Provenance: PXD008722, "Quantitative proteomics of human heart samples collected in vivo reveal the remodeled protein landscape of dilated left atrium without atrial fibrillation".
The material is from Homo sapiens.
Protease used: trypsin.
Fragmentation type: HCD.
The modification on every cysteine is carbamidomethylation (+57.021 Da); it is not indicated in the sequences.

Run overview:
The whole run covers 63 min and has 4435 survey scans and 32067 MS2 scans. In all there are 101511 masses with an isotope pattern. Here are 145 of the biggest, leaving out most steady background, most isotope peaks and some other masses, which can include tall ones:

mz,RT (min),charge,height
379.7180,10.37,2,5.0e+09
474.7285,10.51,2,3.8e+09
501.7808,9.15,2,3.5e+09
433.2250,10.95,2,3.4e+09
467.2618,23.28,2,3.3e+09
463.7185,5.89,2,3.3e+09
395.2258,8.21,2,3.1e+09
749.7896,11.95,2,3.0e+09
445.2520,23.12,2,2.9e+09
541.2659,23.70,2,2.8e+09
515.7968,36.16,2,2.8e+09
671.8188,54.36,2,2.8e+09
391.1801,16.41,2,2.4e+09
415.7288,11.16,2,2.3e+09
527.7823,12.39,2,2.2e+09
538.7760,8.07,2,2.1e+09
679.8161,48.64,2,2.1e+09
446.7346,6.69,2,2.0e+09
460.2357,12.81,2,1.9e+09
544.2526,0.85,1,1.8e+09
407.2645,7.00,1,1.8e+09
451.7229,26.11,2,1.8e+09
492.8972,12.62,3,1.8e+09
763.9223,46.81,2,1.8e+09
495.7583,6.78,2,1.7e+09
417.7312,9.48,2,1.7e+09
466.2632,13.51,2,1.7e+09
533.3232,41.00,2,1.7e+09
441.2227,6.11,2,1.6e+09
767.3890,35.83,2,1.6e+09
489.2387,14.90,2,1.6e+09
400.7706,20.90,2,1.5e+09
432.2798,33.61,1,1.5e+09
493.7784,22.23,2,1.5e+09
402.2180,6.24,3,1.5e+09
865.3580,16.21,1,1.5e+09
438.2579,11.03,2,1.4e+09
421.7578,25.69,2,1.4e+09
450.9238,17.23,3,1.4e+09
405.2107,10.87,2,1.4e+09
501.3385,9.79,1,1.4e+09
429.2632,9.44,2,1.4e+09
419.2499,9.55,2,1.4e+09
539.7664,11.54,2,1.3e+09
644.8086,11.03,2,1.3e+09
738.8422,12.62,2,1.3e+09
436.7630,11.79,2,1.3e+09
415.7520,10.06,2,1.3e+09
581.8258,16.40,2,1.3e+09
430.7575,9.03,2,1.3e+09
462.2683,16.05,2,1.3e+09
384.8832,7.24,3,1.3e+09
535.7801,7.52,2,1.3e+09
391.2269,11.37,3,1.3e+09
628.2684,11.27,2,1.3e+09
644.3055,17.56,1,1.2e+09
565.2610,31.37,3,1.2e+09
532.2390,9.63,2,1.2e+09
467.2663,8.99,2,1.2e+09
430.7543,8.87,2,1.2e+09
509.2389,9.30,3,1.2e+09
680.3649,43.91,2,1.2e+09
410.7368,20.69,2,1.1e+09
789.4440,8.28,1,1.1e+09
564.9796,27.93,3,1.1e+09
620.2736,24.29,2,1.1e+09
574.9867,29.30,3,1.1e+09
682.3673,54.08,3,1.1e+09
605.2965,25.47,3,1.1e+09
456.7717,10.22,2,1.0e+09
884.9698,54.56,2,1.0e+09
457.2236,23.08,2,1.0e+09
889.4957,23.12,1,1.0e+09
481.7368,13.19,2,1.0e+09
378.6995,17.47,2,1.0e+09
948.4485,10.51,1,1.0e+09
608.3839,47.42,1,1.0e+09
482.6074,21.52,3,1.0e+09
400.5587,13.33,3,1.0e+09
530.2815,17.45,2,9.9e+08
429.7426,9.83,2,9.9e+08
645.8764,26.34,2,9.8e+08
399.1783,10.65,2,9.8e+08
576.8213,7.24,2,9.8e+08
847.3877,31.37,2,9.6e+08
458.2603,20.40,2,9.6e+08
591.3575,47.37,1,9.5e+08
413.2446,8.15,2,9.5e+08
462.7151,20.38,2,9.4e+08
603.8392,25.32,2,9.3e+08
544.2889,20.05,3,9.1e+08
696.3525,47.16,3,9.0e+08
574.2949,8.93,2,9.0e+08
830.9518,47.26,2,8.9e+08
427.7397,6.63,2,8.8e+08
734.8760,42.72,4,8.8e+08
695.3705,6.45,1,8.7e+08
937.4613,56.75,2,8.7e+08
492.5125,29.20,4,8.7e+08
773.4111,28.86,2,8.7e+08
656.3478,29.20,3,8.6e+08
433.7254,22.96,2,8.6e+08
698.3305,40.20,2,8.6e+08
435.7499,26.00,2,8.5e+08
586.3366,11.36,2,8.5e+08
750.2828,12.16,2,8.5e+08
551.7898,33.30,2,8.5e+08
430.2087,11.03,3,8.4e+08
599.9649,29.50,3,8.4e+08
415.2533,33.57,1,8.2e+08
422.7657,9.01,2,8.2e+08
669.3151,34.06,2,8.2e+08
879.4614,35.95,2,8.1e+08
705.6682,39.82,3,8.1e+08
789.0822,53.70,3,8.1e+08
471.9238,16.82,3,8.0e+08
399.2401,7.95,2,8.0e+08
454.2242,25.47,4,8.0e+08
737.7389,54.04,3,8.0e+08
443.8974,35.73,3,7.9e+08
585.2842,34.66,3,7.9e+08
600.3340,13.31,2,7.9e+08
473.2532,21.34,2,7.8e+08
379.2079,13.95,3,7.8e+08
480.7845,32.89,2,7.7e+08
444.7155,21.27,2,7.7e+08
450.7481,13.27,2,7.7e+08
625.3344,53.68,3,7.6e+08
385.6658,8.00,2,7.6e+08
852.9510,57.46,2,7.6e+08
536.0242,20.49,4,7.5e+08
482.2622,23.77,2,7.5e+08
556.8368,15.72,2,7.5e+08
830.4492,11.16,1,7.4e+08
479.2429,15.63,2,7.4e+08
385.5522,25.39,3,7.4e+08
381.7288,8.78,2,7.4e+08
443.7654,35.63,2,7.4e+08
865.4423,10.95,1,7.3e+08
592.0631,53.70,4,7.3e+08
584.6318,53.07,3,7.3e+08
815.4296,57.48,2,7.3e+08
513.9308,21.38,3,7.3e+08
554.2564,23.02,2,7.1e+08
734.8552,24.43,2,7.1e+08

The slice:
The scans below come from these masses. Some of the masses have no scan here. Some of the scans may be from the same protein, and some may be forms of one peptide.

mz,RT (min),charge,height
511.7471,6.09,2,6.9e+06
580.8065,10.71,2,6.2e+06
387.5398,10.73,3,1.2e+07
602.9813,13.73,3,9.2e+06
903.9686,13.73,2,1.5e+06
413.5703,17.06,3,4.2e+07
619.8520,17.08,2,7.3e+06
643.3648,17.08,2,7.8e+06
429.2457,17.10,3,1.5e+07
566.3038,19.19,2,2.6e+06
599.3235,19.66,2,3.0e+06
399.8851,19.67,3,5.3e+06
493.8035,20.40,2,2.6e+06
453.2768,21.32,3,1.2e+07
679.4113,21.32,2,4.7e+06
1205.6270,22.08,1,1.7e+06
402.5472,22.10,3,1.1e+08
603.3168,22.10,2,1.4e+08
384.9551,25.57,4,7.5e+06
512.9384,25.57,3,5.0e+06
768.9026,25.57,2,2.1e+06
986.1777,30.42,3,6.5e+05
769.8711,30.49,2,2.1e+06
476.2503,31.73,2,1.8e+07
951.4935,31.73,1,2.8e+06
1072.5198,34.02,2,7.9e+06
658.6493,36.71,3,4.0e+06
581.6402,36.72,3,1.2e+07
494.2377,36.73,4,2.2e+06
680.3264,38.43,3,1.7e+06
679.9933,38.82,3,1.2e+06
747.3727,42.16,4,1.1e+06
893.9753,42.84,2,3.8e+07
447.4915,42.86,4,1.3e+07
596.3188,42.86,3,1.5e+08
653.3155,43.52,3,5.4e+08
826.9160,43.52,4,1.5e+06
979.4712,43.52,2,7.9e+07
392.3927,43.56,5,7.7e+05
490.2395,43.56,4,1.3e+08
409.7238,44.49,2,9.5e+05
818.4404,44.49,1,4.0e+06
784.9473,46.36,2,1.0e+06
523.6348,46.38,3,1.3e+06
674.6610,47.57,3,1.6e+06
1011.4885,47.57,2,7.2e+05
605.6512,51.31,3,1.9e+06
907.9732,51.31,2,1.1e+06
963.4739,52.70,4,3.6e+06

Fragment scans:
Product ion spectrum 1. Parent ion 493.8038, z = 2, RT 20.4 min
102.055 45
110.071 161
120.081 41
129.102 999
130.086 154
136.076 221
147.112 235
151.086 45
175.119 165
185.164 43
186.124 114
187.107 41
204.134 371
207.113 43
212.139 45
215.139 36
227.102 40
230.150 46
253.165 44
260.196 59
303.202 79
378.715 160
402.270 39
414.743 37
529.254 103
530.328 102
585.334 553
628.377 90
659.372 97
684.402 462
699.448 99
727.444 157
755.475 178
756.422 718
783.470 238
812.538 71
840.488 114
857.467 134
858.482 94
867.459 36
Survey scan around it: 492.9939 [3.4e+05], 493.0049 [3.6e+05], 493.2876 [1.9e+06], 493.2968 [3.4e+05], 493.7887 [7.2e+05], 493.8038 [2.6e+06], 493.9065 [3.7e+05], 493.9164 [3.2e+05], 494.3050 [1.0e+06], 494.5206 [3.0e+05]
What each peak is: 147.112 y1 +K, 204.134 y2 +G, 303.202 y3 +V, 402.270 y4 +V, 585.334 b5, 684.402 b6 +V, 783.470 b7 +V, 840.488 b8 +G, 129.102 y1-H2O, 130.086 y1-NH3, 186.124 y2-H2O, 187.107 y2-NH3, 253.165 b2-NH3, 755.475 a7
Candidate: IRSLDVVGK, probability 0.99
Protein: 5'-AMP-activated protein kinase catalytic subunit alpha-1 (PRKAA1, Q13131) (or a close relative)

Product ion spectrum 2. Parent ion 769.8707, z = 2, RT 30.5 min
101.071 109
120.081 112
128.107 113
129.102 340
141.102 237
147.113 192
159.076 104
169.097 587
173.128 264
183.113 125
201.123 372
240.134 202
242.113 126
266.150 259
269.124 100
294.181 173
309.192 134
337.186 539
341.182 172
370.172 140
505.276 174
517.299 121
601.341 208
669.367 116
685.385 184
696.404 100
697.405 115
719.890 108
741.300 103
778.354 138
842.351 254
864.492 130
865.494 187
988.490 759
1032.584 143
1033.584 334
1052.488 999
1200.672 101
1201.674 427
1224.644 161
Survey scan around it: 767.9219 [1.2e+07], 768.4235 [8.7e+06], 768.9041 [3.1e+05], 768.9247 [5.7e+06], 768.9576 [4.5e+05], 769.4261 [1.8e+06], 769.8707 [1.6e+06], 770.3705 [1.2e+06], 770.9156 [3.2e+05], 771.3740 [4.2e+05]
What each peak is: 147.113 y1 +K, 741.300 y5, 842.351 y6 +T, 1052.488 y8 +PI, 201.123 b2 +VT, 129.102 y1-H2O, 778.354 y6-CH4SO, 988.490 y8-CH4SO, 183.113 b2-H2O, 240.134 b3-H2O, 341.182 b4-H2O, 173.128 a2, 101.071 Q immonium
Candidate: VTGTQPITCTWM[+15.9949]K, probability 0.90
Protein: Myosin light chain kinase, smooth muscle (MYLK, Q15746)

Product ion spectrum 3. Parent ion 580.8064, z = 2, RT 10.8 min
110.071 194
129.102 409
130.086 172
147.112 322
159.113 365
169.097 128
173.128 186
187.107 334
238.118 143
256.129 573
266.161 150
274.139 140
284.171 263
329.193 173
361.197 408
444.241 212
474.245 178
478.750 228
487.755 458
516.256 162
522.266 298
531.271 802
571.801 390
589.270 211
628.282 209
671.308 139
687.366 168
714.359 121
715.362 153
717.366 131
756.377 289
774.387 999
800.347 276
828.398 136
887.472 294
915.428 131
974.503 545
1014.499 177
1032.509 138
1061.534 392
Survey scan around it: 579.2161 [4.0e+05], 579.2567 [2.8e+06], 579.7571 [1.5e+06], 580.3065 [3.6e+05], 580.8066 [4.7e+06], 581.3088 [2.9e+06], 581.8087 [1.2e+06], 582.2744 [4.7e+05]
What each peak is: 147.112 y1 +K, 284.171 y2 +H, 474.245 y3 +W[+3.9949], 589.270 y4 +D, 717.366 y5 +K, 774.387 y6 +G, 887.472 y7 +L, 974.503 y8 +S, 487.755 y8(2+), 1061.534 y9 +S, 531.271 y9(2+), 187.107 b2 +VS, 274.139 b3 +S, 444.241 b5 +LG, 687.366 b7 +KD, 1014.499 b9 +W[+3.9949]H, 129.102 y1-H2O, 130.086 y1-NH3, 266.161 y2-H2O, 756.377 y6-H2O, 478.750 y8-H2O(2+), 522.266 y9-H2O(2+), 169.097 b2-H2O, 256.129 b3-H2O, 159.113 a2, 571.801 parent-H2O(2+), 110.071 H immonium
Candidate: VSSLGKDW[+3.9949]HK, probability 0.90
Protein: Cysteine-rich protein 2 (CRIP2, P52943)

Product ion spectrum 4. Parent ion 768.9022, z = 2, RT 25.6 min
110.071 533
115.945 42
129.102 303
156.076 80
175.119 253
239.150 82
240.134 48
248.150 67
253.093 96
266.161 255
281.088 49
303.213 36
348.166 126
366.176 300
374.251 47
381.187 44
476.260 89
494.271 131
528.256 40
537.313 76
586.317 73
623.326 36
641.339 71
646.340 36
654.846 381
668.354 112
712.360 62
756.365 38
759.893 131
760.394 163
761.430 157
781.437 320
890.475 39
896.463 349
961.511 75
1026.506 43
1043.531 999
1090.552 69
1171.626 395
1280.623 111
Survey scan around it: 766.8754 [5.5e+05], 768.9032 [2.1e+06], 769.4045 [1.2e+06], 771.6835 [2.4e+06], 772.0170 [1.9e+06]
What each peak is: 175.119 y1 +R, 303.213 y2 +K, 374.251 y3 +A, 537.313 y4 +Y, 668.354 y5 +M, 781.437 y6 +L, 896.463 y7 +D, 1043.531 y8 +F, 1171.626 y9 +K, 586.317 y9(2+), 654.846 y10(2+) +H, 712.360 y11(2+) +D, 366.176 b3 +LDH, 494.271 b4 +K, 641.339 b5 +F, 756.365 b6 +D, 1026.506 y8-NH3, 348.166 b3-H2O, 476.260 b4-H2O, 623.326 b5-H2O, 759.893 parent-H2O(2+), 760.394 parent-NH3(2+), 253.093 int. DH, 266.161 int. HK, 381.187 int. DHK, 528.256 int. DHKF, 110.071 H immonium
Candidate: LDHKFDLMYAKR, probability 0.99
Protein: Tubulin alpha-1A chain (TUBA1A, Q71U36) (or a close relative)

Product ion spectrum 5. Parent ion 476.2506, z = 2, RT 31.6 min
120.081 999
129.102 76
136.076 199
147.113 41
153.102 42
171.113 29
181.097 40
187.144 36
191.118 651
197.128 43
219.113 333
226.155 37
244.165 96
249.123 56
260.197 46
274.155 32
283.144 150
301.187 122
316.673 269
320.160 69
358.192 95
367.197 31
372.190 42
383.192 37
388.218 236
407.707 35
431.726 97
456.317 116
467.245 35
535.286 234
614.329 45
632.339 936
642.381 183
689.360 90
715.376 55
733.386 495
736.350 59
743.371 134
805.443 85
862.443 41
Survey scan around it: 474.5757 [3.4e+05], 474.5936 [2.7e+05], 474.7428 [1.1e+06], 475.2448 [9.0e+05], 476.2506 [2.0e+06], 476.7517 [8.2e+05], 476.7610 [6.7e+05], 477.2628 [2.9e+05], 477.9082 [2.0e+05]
What each peak is: 147.113 y1 +K, 244.165 y2 +P, 301.187 y3 +G, 388.218 y4 +S, 535.286 y5 +F, 632.339 y6 +P, 316.673 y6(2+), 733.386 y7 +T, 367.197 y7(2+), 219.113 b2 +AF, 320.160 b3 +T, 129.102 y1-H2O, 226.155 y2-H2O, 614.329 y6-H2O, 715.376 y7-H2O, 358.192 y7-H2O(2+), 862.443 y8-H2O, 431.726 y8-H2O(2+), 191.118 a2, 467.245 parent-H2O(2+), 249.123 int. FT, 120.081 F immonium
Candidate: AFTPFSGPK, probability 0.99
Protein: Xaa-Pro dipeptidase (PEPD, P12955)

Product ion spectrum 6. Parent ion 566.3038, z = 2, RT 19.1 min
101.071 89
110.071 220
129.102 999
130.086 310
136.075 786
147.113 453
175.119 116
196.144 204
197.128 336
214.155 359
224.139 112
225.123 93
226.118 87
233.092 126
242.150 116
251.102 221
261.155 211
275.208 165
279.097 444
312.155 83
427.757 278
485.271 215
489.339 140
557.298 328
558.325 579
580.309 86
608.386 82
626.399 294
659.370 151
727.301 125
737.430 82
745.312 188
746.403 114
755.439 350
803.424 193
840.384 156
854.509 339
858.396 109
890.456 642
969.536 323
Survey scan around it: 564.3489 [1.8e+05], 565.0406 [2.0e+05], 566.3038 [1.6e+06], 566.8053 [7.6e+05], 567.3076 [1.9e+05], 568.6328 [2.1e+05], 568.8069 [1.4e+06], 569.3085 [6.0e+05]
What each peak is: 147.113 y1 +K, 261.155 y2 +N, 558.325 y5 +PSL, 659.370 y6 +T, 746.403 y7 +S, 803.424 y8 +G, 890.456 y9 +S, 242.150 b2 +QL, 129.102 y1-H2O, 130.086 y1-NH3, 224.139 b2-H2O, 225.123 b2-NH3, 312.155 b3-NH3, 101.071 a1, 214.155 a2, 557.298 parent-H2O(2+)
Candidate: QLSGSTPSLNK, probability 0.99
Protein: Protein furry homolog (FRY, Q5TBA9)

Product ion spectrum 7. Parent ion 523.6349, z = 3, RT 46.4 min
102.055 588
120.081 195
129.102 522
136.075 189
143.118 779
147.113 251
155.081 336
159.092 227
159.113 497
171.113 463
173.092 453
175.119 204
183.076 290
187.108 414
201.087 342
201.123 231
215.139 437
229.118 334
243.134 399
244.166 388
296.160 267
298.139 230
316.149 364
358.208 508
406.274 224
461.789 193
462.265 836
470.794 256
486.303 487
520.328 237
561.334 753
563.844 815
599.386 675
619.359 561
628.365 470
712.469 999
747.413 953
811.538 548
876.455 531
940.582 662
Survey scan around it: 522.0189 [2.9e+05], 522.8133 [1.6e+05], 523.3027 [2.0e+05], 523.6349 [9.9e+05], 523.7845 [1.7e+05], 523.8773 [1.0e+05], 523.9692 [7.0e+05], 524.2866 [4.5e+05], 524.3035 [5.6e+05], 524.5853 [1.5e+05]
What each peak is: 147.113 y1 +K, 244.166 y2 +P, 358.208 y3 +N, 486.303 y4 +K, 599.386 y5 +I, 712.469 y6 +L, 811.538 y7 +V, 406.274 y7(2+), 940.582 y8 +E, 470.794 y8(2+), 520.328 y9(2+) +V, 563.844 y10(2+) +S, 628.365 y11(2+) +E, 201.087 b2 +EA, 129.102 y1-H2O, 461.789 y8-H2O(2+), 619.359 y11-H2O(2+), 183.076 b2-H2O, 296.160 b3-H2O, 102.055 a1, 173.092 a2, 159.113 int. SV-CO, 187.108 int. SV, 201.123 int. VE-CO, 215.139 int. LE-CO, 229.118 int. VE, 243.134 int. LE, 298.139 int. ESV-H2O, 316.149 int. ESV
Candidate: EALESVEVLIKNPK, probability 0.99
Protein: Cytoskeleton-associated protein 5 (CKAP5, Q14008)

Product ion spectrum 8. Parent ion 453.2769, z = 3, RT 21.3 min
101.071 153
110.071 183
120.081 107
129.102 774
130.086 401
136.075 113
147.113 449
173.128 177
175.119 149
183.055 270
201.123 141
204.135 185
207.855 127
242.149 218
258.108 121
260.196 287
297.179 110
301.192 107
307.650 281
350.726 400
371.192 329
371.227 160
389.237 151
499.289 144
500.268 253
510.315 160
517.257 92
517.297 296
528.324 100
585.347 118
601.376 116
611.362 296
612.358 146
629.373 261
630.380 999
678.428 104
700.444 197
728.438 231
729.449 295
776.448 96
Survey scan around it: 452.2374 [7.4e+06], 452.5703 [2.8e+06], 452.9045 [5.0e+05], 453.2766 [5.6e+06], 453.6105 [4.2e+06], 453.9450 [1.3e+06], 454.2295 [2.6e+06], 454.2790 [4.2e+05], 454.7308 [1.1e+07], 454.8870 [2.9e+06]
What each peak is: 147.113 y1 +K, 260.196 y2 +L, 389.237 y3 +E, 517.297 y4 +Q, 630.380 y5 +L, 729.449 y6 +V, 528.324 b5, 629.373 b6 +T, 728.438 b7 +V, 129.102 y1-H2O, 130.086 y1-NH3, 371.227 y3-H2O, 499.289 y4-H2O, 500.268 y4-NH3, 510.315 b5-H2O, 611.362 b6-H2O, 601.376 a6, 700.444 a7, 173.128 int. TV-CO, 201.123 int. TV, 242.149 int. LQ, 258.108 int. QE, 371.192 int. LQE, 101.071 Q immonium
Candidate: KRAATTVLQELK, probability 0.99
Protein: Double-stranded RNA-binding protein Staufen homolog 2 (STAU2, Q9NUL3)

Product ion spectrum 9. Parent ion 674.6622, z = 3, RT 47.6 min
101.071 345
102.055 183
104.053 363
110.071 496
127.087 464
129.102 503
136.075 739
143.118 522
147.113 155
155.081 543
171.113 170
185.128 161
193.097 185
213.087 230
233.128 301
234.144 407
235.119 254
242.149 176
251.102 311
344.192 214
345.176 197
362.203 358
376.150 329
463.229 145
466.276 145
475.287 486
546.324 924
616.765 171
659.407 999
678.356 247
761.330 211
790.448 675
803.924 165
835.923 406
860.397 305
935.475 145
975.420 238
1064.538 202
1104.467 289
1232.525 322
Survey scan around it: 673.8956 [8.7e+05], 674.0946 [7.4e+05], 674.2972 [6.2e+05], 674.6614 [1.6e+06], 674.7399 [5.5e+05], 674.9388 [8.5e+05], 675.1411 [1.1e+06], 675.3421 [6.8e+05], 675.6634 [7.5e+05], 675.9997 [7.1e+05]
What each peak is: 147.113 y1 +K, 234.144 y2 +S, 362.203 y3 +Q, 475.287 y4 +I, 546.324 y5 +A, 659.407 y6 +L, 790.448 y7 +M, 155.081 b2 +GP, 761.330 b7, 860.397 b8 +V, 975.420 b9 +D, 1104.467 b10 +E, 1232.525 b11 +Q, 616.765 b11(2+), 129.102 y1-H2O, 344.192 y3-H2O, 345.176 y3-NH3, 127.087 a2, 185.128 int. LA, 242.149 int. IQ, 101.071 Q immonium, 102.055 E immonium, 104.053 M immonium
Candidate: GPMSMKEVDEQMLAIQSK, probability 0.99
Protein: Tubulin beta-6 chain (TUBB6, Q9BUF5)

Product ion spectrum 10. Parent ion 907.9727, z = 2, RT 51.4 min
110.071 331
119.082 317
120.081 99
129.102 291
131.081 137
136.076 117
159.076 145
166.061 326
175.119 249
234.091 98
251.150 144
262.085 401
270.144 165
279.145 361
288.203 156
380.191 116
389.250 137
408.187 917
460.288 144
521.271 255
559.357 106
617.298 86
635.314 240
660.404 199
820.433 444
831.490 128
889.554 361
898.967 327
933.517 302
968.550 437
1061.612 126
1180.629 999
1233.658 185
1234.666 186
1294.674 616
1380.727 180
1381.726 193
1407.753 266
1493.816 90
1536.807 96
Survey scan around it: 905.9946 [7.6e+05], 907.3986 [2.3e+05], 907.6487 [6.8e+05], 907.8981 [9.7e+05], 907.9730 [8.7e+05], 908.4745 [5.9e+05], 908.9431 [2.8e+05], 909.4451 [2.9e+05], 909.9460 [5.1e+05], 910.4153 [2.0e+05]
What each peak is: 175.119 y1 +R, 288.203 y2 +L, 389.250 y3 +T, 831.490 y7, 968.550 y8 +H, 1180.629 y10 +PD, 1294.674 y11 +N, 1407.753 y12 +I, 1536.807 y13 +E, 166.061 b1 +[+27.9949]-H, 279.145 b2 +L, 408.187 b3 +E, 521.271 b4 +I, 635.314 b5 +N, 617.298 b5-H2O, 251.150 a2, 380.191 a3, 898.967 parent-H2O(2+), 110.071 H immonium
Candidate: [+27.9949]-HLEINPDHSIIETLR, probability 0.90
Protein: Heat shock protein HSP 90-alpha (HSP90AA1, P07900)

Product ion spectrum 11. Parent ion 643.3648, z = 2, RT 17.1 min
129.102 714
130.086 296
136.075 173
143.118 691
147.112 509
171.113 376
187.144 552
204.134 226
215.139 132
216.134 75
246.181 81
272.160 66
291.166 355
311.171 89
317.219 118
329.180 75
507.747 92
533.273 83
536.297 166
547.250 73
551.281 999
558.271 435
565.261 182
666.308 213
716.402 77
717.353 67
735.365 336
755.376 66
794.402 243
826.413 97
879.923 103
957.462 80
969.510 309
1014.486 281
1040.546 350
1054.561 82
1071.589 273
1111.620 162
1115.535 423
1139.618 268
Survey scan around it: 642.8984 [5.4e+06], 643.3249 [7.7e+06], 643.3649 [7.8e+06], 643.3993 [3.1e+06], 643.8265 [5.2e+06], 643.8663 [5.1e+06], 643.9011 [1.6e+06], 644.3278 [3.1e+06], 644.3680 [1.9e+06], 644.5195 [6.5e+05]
What each peak is: 147.112 y1 +K, 246.181 y2 +V, 317.219 y3 +A, 716.402 y6 +RQD, 1071.589 y9 +NQI, 536.297 y9(2+), 215.139 b2 +TI, 329.180 b3 +N, 969.510 b8, 1040.546 b9 +A, 1139.618 b10 +V, 129.102 y1-H2O, 130.086 y1-NH3, 1054.561 y9-NH3, 311.171 b3-H2O, 187.144 a2, 1111.620 a10
Candidate: TINQIRQDAVK, probability 0.99
Protein: Eukaryotic translation initiation factor 4 gamma 2 (EIF4G2, P78344)

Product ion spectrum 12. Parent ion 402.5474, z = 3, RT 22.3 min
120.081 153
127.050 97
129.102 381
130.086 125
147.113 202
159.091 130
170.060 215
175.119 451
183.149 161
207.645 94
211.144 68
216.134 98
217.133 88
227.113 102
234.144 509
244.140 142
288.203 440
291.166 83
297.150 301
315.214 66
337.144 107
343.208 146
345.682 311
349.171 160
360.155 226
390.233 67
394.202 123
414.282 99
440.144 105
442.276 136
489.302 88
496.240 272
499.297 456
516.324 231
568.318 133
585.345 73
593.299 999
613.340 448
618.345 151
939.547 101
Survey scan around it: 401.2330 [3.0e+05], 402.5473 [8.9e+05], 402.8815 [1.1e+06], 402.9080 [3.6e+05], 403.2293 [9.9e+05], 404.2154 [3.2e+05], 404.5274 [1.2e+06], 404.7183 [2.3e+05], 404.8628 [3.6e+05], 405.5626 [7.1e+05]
What each peak is: 147.113 y1 +K, 234.144 y2 +S, 349.171 y3 +D, 496.240 y4 +F, 297.150 y5(2+) +P, 244.140 b2 +SR, 343.208 b3 +V, 442.276 b4 +V, 499.297 b5 +G, 613.340 b6 +N, 129.102 y1-H2O, 130.086 y1-NH3, 216.134 y2-H2O, 227.113 b2-NH3, 315.214 a3, 414.282 a4, 585.345 a6, 360.155 int. PFD, 120.081 F immonium
Candidate: SRVVGNPFDSK, probability 0.99
Protein: Aldehyde dehydrogenase, mitochondrial (ALDH2, P05091)

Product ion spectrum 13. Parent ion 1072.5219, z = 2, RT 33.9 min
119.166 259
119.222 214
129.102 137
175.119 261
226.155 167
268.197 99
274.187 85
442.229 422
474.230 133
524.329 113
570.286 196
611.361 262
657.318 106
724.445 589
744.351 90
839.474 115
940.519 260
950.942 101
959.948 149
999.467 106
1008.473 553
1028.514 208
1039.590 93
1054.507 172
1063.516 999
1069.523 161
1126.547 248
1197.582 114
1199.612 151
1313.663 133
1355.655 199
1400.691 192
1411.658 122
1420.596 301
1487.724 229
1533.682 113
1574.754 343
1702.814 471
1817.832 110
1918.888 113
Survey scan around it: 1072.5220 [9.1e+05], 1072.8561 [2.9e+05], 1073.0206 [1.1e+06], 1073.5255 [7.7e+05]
What each peak is: 175.119 y1 +R, 274.187 y2 +V, 524.329 y4 +HL, 611.361 y5 +S, 724.445 y6 +I, 839.474 y7 +D, 940.519 y8 +T, 1039.590 y9 +V, 1199.612 y10 +C, 1313.663 y11 +N, 1400.691 y12 +S, 1487.724 y13 +S, 1574.754 y14 +S, 1702.814 y16 +GA, 1817.832 y17 +D, 1918.888 y18 +T, 959.948 y18(2+), 1008.473 y19(2+) +P, 226.155 b2 +KP, 442.229 b4 +TD, 570.286 b6 +GA, 657.318 b7 +S, 744.351 b8 +S, 1420.596 b14, 1533.682 b15 +I, 950.942 y18-H2O(2+), 999.467 y19-H2O(2+), 1063.516 parent-H2O(2+)
Candidate: KPTDGASSSNCVTDISHLVR, probability 0.99
Protein: Nuclear autoantigenic sperm protein (NASP, P49321)

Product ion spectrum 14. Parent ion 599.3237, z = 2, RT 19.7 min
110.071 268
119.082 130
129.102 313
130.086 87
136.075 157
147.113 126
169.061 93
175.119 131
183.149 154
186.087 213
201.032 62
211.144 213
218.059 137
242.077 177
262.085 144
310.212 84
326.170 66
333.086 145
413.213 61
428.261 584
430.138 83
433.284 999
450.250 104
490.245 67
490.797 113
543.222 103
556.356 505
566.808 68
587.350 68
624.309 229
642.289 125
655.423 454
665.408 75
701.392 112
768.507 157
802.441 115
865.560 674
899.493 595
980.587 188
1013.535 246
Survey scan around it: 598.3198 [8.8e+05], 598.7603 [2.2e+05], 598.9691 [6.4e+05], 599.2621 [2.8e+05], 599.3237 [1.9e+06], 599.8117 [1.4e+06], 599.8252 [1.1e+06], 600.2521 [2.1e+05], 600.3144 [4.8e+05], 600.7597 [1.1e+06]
What each peak is: 175.119 y1 +R, 428.261 y4 +PVG, 556.356 y5 +K, 655.423 y6 +V, 768.507 y7 +L, 865.560 y8 +P, 433.284 y8(2+), 980.587 y9 +D, 490.797 y9(2+), 218.059 b2 +GC, 333.086 b3 +D, 430.138 b4 +P, 543.222 b5 +L, 642.289 b6 +V, 183.149 int. PL-CO, 211.144 int. PL, 310.212 int. PLV, 326.170 int. DPL
Candidate: GCDPLVKPVGR, probability 0.99
Protein: ADAMTS-like protein 2 (ADAMTSL2, Q86TH1)

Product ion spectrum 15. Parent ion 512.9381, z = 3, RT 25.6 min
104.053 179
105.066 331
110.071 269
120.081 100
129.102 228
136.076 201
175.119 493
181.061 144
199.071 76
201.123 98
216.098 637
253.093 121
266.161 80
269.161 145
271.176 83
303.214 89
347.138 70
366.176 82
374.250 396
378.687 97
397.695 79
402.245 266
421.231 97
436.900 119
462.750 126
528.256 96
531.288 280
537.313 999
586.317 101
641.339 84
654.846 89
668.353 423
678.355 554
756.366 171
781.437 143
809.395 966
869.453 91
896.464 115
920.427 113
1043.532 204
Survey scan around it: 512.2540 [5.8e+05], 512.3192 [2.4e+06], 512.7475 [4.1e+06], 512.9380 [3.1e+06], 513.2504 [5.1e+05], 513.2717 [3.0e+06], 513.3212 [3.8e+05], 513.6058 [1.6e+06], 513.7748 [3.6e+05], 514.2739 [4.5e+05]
The same neutral mass as scan 4, in a different charge state and at about the same time. Recurring here: scan 4's y3, y4, y5, y6, y7, y8, y9(2+) and y10(2+).
What each peak is: 175.119 y1 +R, 303.214 y2 +K, 374.250 y3 +A, 537.313 y4 +Y, 269.161 y4(2+), 668.353 y5 +M, 781.437 y6 +L, 896.464 y7 +D, 1043.532 y8 +F, 586.317 y9(2+) +K, 654.846 y10(2+) +H, 436.900 y10(3+), 366.176 b3 +LDH, 641.339 b5 +KF, 756.366 b6 +D, 378.687 b6(2+), 869.453 b7 +L, 201.123 a2, 253.093 int. DH, 266.161 int. HK, 528.256 int. DHKF, 104.053 M immonium, 110.071 H immonium, 120.081 F immonium, 136.076 Y immonium
Candidate: LDHKFDLMYAKR, probability 0.99
Protein: Tubulin alpha-1A chain (TUBA1A, Q71U36) (or a close relative)

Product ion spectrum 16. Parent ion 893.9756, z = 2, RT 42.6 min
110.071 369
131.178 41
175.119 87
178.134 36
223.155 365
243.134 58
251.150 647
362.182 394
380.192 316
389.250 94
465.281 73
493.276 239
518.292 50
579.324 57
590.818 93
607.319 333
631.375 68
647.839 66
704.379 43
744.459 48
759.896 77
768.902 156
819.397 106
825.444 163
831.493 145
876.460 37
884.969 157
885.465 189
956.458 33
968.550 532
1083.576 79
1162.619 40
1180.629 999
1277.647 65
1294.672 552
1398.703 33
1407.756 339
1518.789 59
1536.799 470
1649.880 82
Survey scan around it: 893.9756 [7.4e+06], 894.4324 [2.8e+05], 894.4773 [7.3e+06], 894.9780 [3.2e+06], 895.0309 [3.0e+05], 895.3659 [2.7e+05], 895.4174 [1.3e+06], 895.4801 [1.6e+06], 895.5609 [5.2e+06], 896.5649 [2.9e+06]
Relative to scan 10, this peptide measures about 27.99 Da lighter. The peaks in common include that scan's y1, y3, y7, y8, y10, y11, y12 and y13. Moved by the same mass: that scan's b2 to 251.150, b3 to 380.192, b4 to 493.276, b5 to 607.319.
What each peak is: 175.119 y1 +R, 389.250 y3 +TL, 518.292 y4 +E, 631.375 y5 +I, 744.459 y6 +I, 831.493 y7 +S, 968.550 y8 +H, 1083.576 y9 +D, 1180.629 y10 +P, 590.818 y10(2+), 1294.672 y11 +N, 647.839 y11(2+), 1407.756 y12 +I, 1536.799 y13 +E, 768.902 y13(2+), 1649.880 y14 +L, 825.444 y14(2+), 251.150 b2 +HL, 380.192 b3 +E, 493.276 b4 +I, 607.319 b5 +N, 819.397 b7 +PD, 956.458 b8 +H, 1398.703 b12, 1162.619 y10-H2O, 1277.647 y11-NH3, 1518.789 y13-H2O, 759.896 y13-H2O(2+), 362.182 b3-H2O, 223.155 a2, 465.281 a4, 579.324 a5, 884.969 parent-H2O(2+), 885.465 parent-NH3(2+), 243.134 int. LE, 110.071 H immonium
Candidate: HLEINPDHSIIETLR, probability 0.99
Protein: Heat shock protein HSP 90-alpha (HSP90AA1, P07900)

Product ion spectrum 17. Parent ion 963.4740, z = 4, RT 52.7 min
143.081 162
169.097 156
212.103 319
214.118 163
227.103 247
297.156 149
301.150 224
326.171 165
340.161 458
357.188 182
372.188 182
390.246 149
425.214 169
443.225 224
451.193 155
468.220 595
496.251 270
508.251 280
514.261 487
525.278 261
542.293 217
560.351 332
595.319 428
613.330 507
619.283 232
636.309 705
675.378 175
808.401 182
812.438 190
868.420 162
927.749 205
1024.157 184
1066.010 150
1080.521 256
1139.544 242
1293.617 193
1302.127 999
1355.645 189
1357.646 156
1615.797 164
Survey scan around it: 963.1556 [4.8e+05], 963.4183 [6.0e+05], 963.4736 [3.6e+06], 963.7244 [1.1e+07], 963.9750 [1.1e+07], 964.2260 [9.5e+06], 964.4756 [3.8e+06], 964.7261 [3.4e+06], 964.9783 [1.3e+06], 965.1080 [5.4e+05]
What each peak is: 390.246 y3 +SRK, 560.351 y5 +AV, 675.378 y6 +D, 812.438 y7 +H, 1355.645 y11, 1615.797 y13 +FI, 808.401 y13(2+), 1066.010 y17(2+), 1139.544 y18(2+) +F, 1302.127 y21(2+) +PEV, 868.420 y21(3+), 1024.157 y25(3+), 143.081 b2 +AA, 214.118 b3 +A, 443.225 b5 +TQ, 514.261 b6 +A, 613.330 b7 +V, 1293.617 y21-NH3(2+), 1357.646 y22-NH3(2+), 297.156 b4-H2O, 425.214 b5-H2O, 496.251 b6-H2O, 595.319 b7-H2O, 169.097 int. PA, 212.103 int. PN, 227.103 int. PE, 301.150 int. ATQ, 326.171 int. PEV, 340.161 int. PNQ, 372.188 int. AATQ, 468.220 int. PNQQ, 508.251 int. PAPNQ, 636.309 int. PAPNQQ
Candidate: AAATQAVPAPNQQPEVFCNQIFINNEWHDAVSRK, probability 0.90
Protein: Aldehyde dehydrogenase, mitochondrial (ALDH2, P05091)

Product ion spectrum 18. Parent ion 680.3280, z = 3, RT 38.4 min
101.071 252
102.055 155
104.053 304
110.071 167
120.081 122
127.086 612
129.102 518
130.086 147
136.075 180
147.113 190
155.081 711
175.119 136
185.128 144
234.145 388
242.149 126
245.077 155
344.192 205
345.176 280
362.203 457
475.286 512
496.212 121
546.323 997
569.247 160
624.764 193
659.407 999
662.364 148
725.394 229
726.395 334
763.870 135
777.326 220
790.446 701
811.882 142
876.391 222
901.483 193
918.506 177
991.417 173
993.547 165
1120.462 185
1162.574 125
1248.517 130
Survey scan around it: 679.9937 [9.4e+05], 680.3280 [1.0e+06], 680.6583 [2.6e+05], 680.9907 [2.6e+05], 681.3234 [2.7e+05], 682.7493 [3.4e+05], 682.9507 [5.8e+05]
What each peak is: 147.113 y1 +K, 234.145 y2 +S, 362.203 y3 +Q, 475.286 y4 +I, 546.323 y5 +A, 659.407 y6 +L, 790.446 y7 +M, 918.506 y8 +Q, 1162.574 y10 +DE, 155.081 b2 +GP, 777.326 b7, 876.391 b8 +V, 991.417 b9 +D, 496.212 b9(2+), 1120.462 b10 +E, 1248.517 b11 +Q, 624.764 b11(2+), 129.102 y1-H2O, 130.086 y1-NH3, 344.192 y3-H2O, 345.176 y3-NH3, 901.483 y8-NH3, 127.086 a2, 185.128 int. LA, 242.149 int. IQ, 245.077 int. DE, 101.071 Q immonium, 102.055 E immonium, 104.053 M immonium
Candidate: GPMSM[+15.9949]KEVDEQMLAIQSK with an M+1 precursor, probability 0.65; or GPM[+15.9949]SMKEVDEQMLAIQSK with an M+1 precursor, probability 0.35
The peaks do not settle the modification site.
Protein: Tubulin beta-6 chain (TUBB6, Q9BUF5)

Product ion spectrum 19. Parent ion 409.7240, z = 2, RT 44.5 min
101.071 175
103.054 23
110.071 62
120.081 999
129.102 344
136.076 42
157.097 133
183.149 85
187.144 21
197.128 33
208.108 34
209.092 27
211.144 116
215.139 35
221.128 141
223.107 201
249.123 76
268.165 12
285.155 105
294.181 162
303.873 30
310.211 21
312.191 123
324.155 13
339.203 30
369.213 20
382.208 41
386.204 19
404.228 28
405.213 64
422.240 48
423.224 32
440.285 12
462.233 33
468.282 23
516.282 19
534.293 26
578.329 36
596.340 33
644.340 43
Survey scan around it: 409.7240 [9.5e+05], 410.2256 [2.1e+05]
What each peak is: 223.107 y2 +FG, 324.155 y3 +T, 534.293 y5 +PL, 157.097 b2 +GV, 285.155 b3 +Q, 382.208 b4 +P, 596.340 b6 +LT, 516.282 y5-H2O, 644.340 y6-H2O, 578.329 b6-H2O, 129.102 a2, 183.149 int. PL-CO, 187.144 int. LT-CO, 197.128 int. LT-H2O, 211.144 int. PL, 215.139 int. LT, 221.128 int. TF-CO, 249.123 int. TF, 294.181 int. PLT-H2O, 312.191 int. PLT, 339.203 int. QPL, 101.071 Q immonium, 120.081 F immonium
Candidate: GVQPLTFG, probability 0.99
Protein: Cytochrome c oxidase assembly factor 7 (COA7, Q96BR5)

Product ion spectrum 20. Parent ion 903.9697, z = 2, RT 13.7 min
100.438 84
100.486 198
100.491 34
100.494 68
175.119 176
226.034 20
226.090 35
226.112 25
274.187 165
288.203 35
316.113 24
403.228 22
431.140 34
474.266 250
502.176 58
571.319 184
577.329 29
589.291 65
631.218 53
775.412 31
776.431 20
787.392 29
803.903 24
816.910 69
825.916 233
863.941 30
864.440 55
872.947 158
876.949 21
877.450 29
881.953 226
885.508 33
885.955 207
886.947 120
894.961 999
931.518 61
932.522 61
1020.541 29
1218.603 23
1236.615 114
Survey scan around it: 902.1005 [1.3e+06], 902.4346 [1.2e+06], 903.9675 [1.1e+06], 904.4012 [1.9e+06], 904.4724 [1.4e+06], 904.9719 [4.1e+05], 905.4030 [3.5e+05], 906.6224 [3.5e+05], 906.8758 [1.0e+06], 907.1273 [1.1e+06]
What each peak is: 175.119 y1 +R, 577.329 y5, 1020.541 y9, 1236.615 y11 +SE, 825.916 y15(2+), 571.319 b5, 787.392 b7 +SE, 816.910 b15(2+), 1218.603 y11-H2O, 894.961 parent-H2O(2+)
Candidate: RTVVDSEGRTETTVTR, probability 0.90
Protein: HCLS1-associated protein X-1 (HAX1, O00165)

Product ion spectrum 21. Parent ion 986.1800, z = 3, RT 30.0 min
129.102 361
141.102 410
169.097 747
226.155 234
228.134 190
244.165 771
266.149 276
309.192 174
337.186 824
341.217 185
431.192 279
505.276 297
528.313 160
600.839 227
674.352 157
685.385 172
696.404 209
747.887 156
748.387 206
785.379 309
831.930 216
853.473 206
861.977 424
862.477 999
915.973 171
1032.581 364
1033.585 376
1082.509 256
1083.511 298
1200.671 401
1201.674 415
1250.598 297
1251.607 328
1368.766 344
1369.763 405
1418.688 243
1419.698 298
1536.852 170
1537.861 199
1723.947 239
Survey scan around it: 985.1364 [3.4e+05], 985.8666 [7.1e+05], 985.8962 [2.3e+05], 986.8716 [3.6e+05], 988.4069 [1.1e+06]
What each peak is: -
Candidate: no reliable match

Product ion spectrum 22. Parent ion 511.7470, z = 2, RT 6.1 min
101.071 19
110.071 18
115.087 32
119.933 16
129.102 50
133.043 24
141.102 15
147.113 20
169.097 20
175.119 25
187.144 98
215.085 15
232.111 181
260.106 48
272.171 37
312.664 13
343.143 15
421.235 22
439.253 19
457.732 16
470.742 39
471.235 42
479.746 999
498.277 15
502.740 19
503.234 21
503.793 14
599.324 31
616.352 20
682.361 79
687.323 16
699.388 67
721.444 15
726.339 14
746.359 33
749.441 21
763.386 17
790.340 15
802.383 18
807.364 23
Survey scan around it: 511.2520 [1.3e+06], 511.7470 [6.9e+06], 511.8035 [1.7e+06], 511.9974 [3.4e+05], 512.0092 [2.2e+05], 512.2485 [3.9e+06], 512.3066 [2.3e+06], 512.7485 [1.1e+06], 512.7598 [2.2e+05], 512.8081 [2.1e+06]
What each peak is: 175.119 y1 +R, 272.171 y2 +P, 616.352 y5 +TSR, 763.386 y6 +M[+15.9949], 260.106 b2 +CV, 498.277 y4-NH3, 599.324 y5-NH3, 699.388 y6-CH4SO, 746.359 y6-NH3, 343.143 b3-CH4SO, 687.323 b6-CH4SO, 133.043 a1, 232.111 a2, 479.746 parent-CH4SO(2+), 502.740 parent-H2O(2+), 503.234 parent-NH3(2+)
Candidate: CVM[+15.9949]TSRPR, probability 0.99
Protein: Small ribosomal subunit protein uS14m (MRPS14, O60783)

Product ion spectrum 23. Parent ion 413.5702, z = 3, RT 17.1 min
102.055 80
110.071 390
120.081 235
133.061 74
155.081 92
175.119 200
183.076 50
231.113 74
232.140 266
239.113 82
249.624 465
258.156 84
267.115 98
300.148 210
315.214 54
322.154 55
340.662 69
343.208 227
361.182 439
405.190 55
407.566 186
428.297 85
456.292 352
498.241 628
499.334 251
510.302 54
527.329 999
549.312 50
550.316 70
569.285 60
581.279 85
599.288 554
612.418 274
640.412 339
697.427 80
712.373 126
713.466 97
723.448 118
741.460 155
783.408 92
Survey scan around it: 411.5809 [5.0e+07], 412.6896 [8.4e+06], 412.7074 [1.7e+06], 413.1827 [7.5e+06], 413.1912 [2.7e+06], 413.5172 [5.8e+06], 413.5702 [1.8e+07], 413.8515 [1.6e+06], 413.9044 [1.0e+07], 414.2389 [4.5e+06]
What each peak is: 175.119 y1 +R, 232.140 y2 +G, 361.182 y3 +E, 498.241 y4 +H, 249.624 y4(2+), 599.288 y5 +T, 300.148 y5(2+), 712.373 y6 +L, 783.408 y7 +A, 343.208 b3 +RSV, 456.292 b4 +L, 527.329 b5 +A, 640.412 b6 +L, 741.460 b7 +T, 581.279 y5-H2O, 510.302 b5-NH3, 723.448 b7-H2O, 315.214 a3, 428.297 a4, 499.334 a5, 612.418 a6, 713.466 a7, 407.566 parent-H2O(3+), 239.113 int. TH, 102.055 E immonium, 110.071 H immonium
Candidate: RSVLALTHEGR, probability 0.99
Protein: Prostaglandin F2 receptor negative regulator (PTGFRN, Q9P2B2)

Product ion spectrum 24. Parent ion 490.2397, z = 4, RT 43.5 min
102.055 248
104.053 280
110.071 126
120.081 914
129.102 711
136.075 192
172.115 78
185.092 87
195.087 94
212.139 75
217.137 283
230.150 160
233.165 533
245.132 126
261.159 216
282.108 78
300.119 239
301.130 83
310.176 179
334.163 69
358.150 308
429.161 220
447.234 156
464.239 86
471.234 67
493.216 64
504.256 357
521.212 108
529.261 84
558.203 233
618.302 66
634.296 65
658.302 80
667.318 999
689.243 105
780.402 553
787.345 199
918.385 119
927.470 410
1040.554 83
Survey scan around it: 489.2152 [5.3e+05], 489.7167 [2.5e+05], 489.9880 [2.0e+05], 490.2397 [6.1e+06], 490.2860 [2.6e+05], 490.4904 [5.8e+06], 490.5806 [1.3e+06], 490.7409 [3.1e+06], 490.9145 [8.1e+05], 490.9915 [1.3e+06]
What each peak is: 310.176 y2 +YK, 447.234 y3 +H, 504.256 y4 +G, 667.318 y5 +Y, 334.163 y5(2+), 780.402 y6 +I, 927.470 y7 +F, 464.239 y7(2+), 1040.554 y8 +L, 230.150 b2 +TK, 529.261 b5 +PSD, 658.302 b6 +E, 787.345 b7 +E, 918.385 b8 +M, 129.102 y1-H2O, 212.139 b2-H2O, 185.092 int. PS, 195.087 int. GH, 217.137 int. ML-CO, 233.165 int. LF-CO, 245.132 int. ML, 261.159 int. LF, 282.108 int. PSD-H2O, 300.119 int. PSD, 301.130 int. HY, 358.150 int. YGH, 429.161 int. PSDE, 471.234 int. IYGH, 521.212 int. YGHY, 558.203 int. PSDEE, 689.243 int. PSDEEM, 102.055 E immonium, 104.053 M immonium, 110.071 H immonium, 120.081 F immonium, 136.075 Y immonium
Candidate: TKPSDEEMLFIYGHYK, probability 0.99
Protein: Acyl-CoA-binding protein (DBI, P07108)

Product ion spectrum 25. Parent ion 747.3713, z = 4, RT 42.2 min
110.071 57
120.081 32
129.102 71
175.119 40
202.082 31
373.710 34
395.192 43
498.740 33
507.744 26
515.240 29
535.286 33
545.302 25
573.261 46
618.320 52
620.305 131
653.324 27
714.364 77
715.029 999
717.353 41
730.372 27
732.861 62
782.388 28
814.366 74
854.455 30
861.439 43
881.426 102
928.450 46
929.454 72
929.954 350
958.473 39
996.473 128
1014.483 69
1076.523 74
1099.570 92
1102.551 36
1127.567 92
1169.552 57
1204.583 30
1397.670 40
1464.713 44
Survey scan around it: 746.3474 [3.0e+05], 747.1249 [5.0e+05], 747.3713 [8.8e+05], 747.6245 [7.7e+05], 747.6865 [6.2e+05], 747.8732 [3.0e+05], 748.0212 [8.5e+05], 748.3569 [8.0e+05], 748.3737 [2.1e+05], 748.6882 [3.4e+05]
What each peak is: 175.119 y1 +R, 545.302 y5, 717.353 y7 +GD, 1102.551 y11, 620.305 y12(2+) +H, 1464.713 y15 +PAG, 732.861 y15(2+), 881.426 y18(2+) +PAE, 929.954 y19(2+) +P, 573.261 b5, 814.366 b8 +PSG, 1014.483 b10 +LS, 507.744 b10(2+), 1127.567 b11 +L, 996.473 b10-H2O, 498.740 b10-H2O(2+), 1397.670 b29-NH3(2+), 1099.570 a11, 395.192 int. PPAE, 110.071 H immonium
Candidate: TRDEAPSGLSLPPAEPAGHSGQLGDLEGAR with an M+1 precursor, probability 0.90
Protein: EH domain-binding protein 1-like protein 1 (EHBP1L1, Q8N3D4)

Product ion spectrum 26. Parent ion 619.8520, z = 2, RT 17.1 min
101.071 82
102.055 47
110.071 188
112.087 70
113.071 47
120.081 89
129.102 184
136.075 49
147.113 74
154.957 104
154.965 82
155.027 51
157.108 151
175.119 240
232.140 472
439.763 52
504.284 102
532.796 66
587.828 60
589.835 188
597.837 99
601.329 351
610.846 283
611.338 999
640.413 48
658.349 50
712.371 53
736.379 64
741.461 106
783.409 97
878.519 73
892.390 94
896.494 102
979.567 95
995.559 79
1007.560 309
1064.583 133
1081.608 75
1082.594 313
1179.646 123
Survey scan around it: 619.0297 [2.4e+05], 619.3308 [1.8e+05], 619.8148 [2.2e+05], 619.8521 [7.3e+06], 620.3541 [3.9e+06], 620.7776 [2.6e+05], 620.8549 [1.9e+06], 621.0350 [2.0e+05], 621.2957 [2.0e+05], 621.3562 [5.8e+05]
The same neutral mass as scan 23, at another charge and at about the same time. Shared peaks include that scan's b6, b7, y1, y2, y6 and y7.
What each peak is: 175.119 y1 +R, 232.140 y2 +G, 712.371 y6, 783.409 y7 +A, 896.494 y8 +L, 995.559 y9 +V, 1082.594 y10 +S, 640.413 b6, 741.461 b7 +T, 878.519 b8 +H, 439.763 b8(2+), 1007.560 b9 +E, 504.284 b9(2+), 1064.583 b10 +G, 532.796 b10(2+), 157.108 y1-H2O, 979.567 a9, 610.846 parent-H2O(2+), 611.338 parent-NH3(2+), 102.055 E immonium, 110.071 H immonium, 112.087 R-NH3 immonium
Candidate: RSVLALTHEGR, probability 0.99
Protein: Prostaglandin F2 receptor negative regulator (PTGFRN, Q9P2B2)

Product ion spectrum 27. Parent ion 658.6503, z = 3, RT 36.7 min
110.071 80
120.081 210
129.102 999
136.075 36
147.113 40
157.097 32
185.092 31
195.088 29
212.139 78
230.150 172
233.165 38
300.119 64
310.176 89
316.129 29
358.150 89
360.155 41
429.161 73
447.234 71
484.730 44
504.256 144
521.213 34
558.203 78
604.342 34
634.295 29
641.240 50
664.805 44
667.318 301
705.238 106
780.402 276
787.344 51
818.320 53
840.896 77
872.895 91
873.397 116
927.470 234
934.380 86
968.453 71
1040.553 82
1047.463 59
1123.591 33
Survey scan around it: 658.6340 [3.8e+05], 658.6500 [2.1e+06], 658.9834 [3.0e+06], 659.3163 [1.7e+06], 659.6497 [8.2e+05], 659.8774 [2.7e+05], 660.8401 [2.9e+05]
Against scan 24, this peptide measures about 16.00 Da heavier. The peaks in common include that scan's b7, y2, y3, y4, y5, y6, y7 and y8. Shifted by that mass: that scan's b8 to 934.380.
What each peak is: 147.113 y1 +K, 310.176 y2 +Y, 447.234 y3 +H, 504.256 y4 +G, 667.318 y5 +Y, 780.402 y6 +I, 927.470 y7 +F, 1040.553 y8 +L, 872.895 y14(2+), 230.150 b2 +TK, 787.344 b7, 934.380 b8 +M[+15.9949], 1047.463 b9 +L, 129.102 y1-H2O, 1123.591 y9-CH4SO, 840.896 y14-CH4SO(2+), 212.139 b2-H2O, 157.097 int. PS-CO, 185.092 int. PS, 195.088 int. GH, 300.119 int. PSD, 358.150 int. YGH, 429.161 int. PSDE, 521.213 int. YGHY, 558.203 int. PSDEE, 705.238 int. PSDEEM[+15.9949], 110.071 H immonium, 120.081 F immonium, 136.075 Y immonium, 873.397 y14(2+) isotope
Candidate: TKPSDEEM[+15.9949]LFIYGHYK, probability 0.99
Protein: Acyl-CoA-binding protein (DBI, P07108)

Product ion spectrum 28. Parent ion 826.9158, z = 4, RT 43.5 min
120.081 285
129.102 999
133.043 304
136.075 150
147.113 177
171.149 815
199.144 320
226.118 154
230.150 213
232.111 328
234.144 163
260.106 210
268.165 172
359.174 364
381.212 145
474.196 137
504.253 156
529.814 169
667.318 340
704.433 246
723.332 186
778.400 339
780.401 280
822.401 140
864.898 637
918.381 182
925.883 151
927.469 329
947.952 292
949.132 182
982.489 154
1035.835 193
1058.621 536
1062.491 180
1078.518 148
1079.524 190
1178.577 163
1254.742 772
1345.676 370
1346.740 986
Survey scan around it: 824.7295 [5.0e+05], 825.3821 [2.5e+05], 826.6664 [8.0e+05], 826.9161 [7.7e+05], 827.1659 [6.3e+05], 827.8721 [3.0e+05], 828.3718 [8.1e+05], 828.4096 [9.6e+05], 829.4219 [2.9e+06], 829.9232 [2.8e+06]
What each peak is: 147.113 y1 +K, 234.144 y2 +S, 381.212 y3 +F, 704.433 y6 +PII, 1058.621 y9 +PKE, 529.814 y9(2+), 1254.742 y11 +PV, 949.132 y24(3+), 199.144 b2 +VV, 359.174 b3 +C, 129.102 y1-H2O, 171.149 a2, 120.081 F immonium, 133.043 C(cam) immonium, 136.075 Y immonium
Candidate: VVCVGM[+15.9949]NYVDHCKEQNVPVPKEPIIFSK with an M+2 precursor, probability 0.85
Protein: Oxaloacetate tautomerase FAHD2B, mitochondrial (FAHD2B, Q6P2I3) (or a close relative)

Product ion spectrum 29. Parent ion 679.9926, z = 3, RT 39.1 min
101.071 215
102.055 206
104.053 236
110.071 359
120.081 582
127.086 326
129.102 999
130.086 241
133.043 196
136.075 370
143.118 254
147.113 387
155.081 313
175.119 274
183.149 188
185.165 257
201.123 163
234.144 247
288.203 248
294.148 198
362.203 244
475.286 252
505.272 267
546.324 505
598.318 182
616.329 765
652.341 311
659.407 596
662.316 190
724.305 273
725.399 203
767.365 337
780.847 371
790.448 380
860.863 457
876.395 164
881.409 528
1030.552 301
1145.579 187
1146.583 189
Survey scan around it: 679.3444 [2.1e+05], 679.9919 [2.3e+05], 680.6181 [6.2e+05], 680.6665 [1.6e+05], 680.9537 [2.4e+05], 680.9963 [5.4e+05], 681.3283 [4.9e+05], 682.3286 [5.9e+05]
Compared with scan 9, the neutral mass is about 15.99 Da heavier. The peaks in common include that scan's b2, y1, y2, y3, y4, y5, y6 and y7. Moved by the same mass: that scan's b8 to 876.395.
What each peak is: 147.113 y1 +K, 234.144 y2 +S, 362.203 y3 +Q, 475.286 y4 +I, 546.324 y5 +A, 659.407 y6 +L, 790.448 y7 +M, 155.081 b2 +GP, 876.395 b8, 129.102 y1-H2O, 130.086 y1-NH3, 127.086 a2, 101.071 Q immonium, 102.055 E immonium, 104.053 M immonium
Candidate: GPMSM[+15.9949]KEVDEQMLAIQSK, probability 0.55; or GPM[+15.9949]SMKEVDEQMLAIQSK, probability 0.40
The peaks do not settle the modification site.
Protein: Tubulin beta-6 chain (TUBB6, Q9BUF5)

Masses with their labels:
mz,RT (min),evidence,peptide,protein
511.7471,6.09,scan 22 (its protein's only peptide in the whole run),CVM[+15.9949]TSRPR,MRPS14 (rests on one peptide)
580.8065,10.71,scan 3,VSSLGKDW[+3.9949]HK,CRIP2
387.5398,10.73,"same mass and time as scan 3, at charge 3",VSSLGKDW[+3.9949]HK,CRIP2
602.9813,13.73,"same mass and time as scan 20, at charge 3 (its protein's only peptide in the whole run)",RTVVDSEGRTETTVTR,HAX1 (rests on one peptide)
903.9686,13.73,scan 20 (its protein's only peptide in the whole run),RTVVDSEGRTETTVTR,HAX1 (rests on one peptide)
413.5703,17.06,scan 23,RSVLALTHEGR,PTGFRN
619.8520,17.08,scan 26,RSVLALTHEGR,PTGFRN
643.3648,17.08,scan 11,TINQIRQDAVK,EIF4G2
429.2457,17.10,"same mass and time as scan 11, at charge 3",TINQIRQDAVK,EIF4G2
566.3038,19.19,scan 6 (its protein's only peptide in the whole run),QLSGSTPSLNK,FRY (rests on one peptide)
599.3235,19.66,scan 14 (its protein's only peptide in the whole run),GCDPLVKPVGR,ADAMTSL2 (rests on one peptide)
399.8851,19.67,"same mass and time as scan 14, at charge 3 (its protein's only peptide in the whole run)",GCDPLVKPVGR,ADAMTSL2 (rests on one peptide)
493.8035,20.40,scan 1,IRSLDVVGK,PRKAA1 (or a close relative)
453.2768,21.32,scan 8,KRAATTVLQELK,STAU2
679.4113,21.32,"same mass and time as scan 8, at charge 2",KRAATTVLQELK,STAU2
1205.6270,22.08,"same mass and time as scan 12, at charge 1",SRVVGNPFDSK,ALDH2
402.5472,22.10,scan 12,SRVVGNPFDSK,ALDH2
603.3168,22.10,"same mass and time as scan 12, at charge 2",SRVVGNPFDSK,ALDH2
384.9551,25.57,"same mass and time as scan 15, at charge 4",LDHKFDLMYAKR,TUBA1A (or a close relative)
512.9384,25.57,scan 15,LDHKFDLMYAKR,TUBA1A (or a close relative)
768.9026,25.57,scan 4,LDHKFDLMYAKR,TUBA1A (or a close relative)
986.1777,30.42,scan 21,unknown,-
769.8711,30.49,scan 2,VTGTQPITCTWM[+15.9949]K,MYLK
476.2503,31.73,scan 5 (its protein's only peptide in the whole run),AFTPFSGPK,PEPD (rests on one peptide)
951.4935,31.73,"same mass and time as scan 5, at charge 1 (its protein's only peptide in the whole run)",AFTPFSGPK,PEPD (rests on one peptide)
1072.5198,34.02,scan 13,KPTDGASSSNCVTDISHLVR,NASP
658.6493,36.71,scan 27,TKPSDEEM[+15.9949]LFIYGHYK,DBI
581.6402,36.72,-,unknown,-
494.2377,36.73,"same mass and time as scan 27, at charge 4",TKPSDEEM[+15.9949]LFIYGHYK,DBI
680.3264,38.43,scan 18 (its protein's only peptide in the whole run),GPMSM[+15.9949]KEVDEQMLAIQSK with an M+1 precursor (site uncertain),TUBB6 (rests on one peptide)
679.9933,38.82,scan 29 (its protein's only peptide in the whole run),GPMSM[+15.9949]KEVDEQMLAIQSK (site uncertain),TUBB6 (rests on one peptide)
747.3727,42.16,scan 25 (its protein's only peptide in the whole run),TRDEAPSGLSLPPAEPAGHSGQLGDLEGAR with an M+1 precursor,EHBP1L1 (rests on one peptide)
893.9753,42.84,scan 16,HLEINPDHSIIETLR,HSP90AA1
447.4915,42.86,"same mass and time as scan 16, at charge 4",HLEINPDHSIIETLR,HSP90AA1
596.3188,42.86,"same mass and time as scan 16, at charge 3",HLEINPDHSIIETLR,HSP90AA1
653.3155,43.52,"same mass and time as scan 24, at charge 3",TKPSDEEMLFIYGHYK,DBI
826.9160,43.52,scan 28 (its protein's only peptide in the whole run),VVCVGM[+15.9949]NYVDHCKEQNVPVPKEPIIFSK with an M+2 precursor,FAHD2B (or a close relative) (rests on one peptide)
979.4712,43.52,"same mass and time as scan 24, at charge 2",TKPSDEEMLFIYGHYK,DBI
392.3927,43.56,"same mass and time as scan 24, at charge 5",TKPSDEEMLFIYGHYK,DBI
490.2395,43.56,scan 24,TKPSDEEMLFIYGHYK,DBI
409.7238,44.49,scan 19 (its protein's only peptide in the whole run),GVQPLTFG,COA7 (rests on one peptide)
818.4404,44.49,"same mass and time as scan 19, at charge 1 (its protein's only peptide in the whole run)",GVQPLTFG,COA7 (rests on one peptide)
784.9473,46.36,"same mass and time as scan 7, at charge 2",EALESVEVLIKNPK,CKAP5
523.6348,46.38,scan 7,EALESVEVLIKNPK,CKAP5
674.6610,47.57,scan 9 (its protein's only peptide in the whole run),GPMSMKEVDEQMLAIQSK,TUBB6 (rests on one peptide)
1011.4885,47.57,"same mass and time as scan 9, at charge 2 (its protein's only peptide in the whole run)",GPMSMKEVDEQMLAIQSK,TUBB6 (rests on one peptide)
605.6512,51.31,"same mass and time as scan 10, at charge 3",[+27.9949]-HLEINPDHSIIETLR,HSP90AA1
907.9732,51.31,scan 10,[+27.9949]-HLEINPDHSIIETLR,HSP90AA1
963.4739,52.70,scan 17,AAATQAVPAPNQQPEVFCNQIFINNEWHDAVSRK,ALDH2

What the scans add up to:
- Scans 12 and 17: 2 peptides of Aldehyde dehydrogenase, mitochondrial (ALDH2, P05091). These scans cover residues 19-52 and 345-355 of its 517 residues.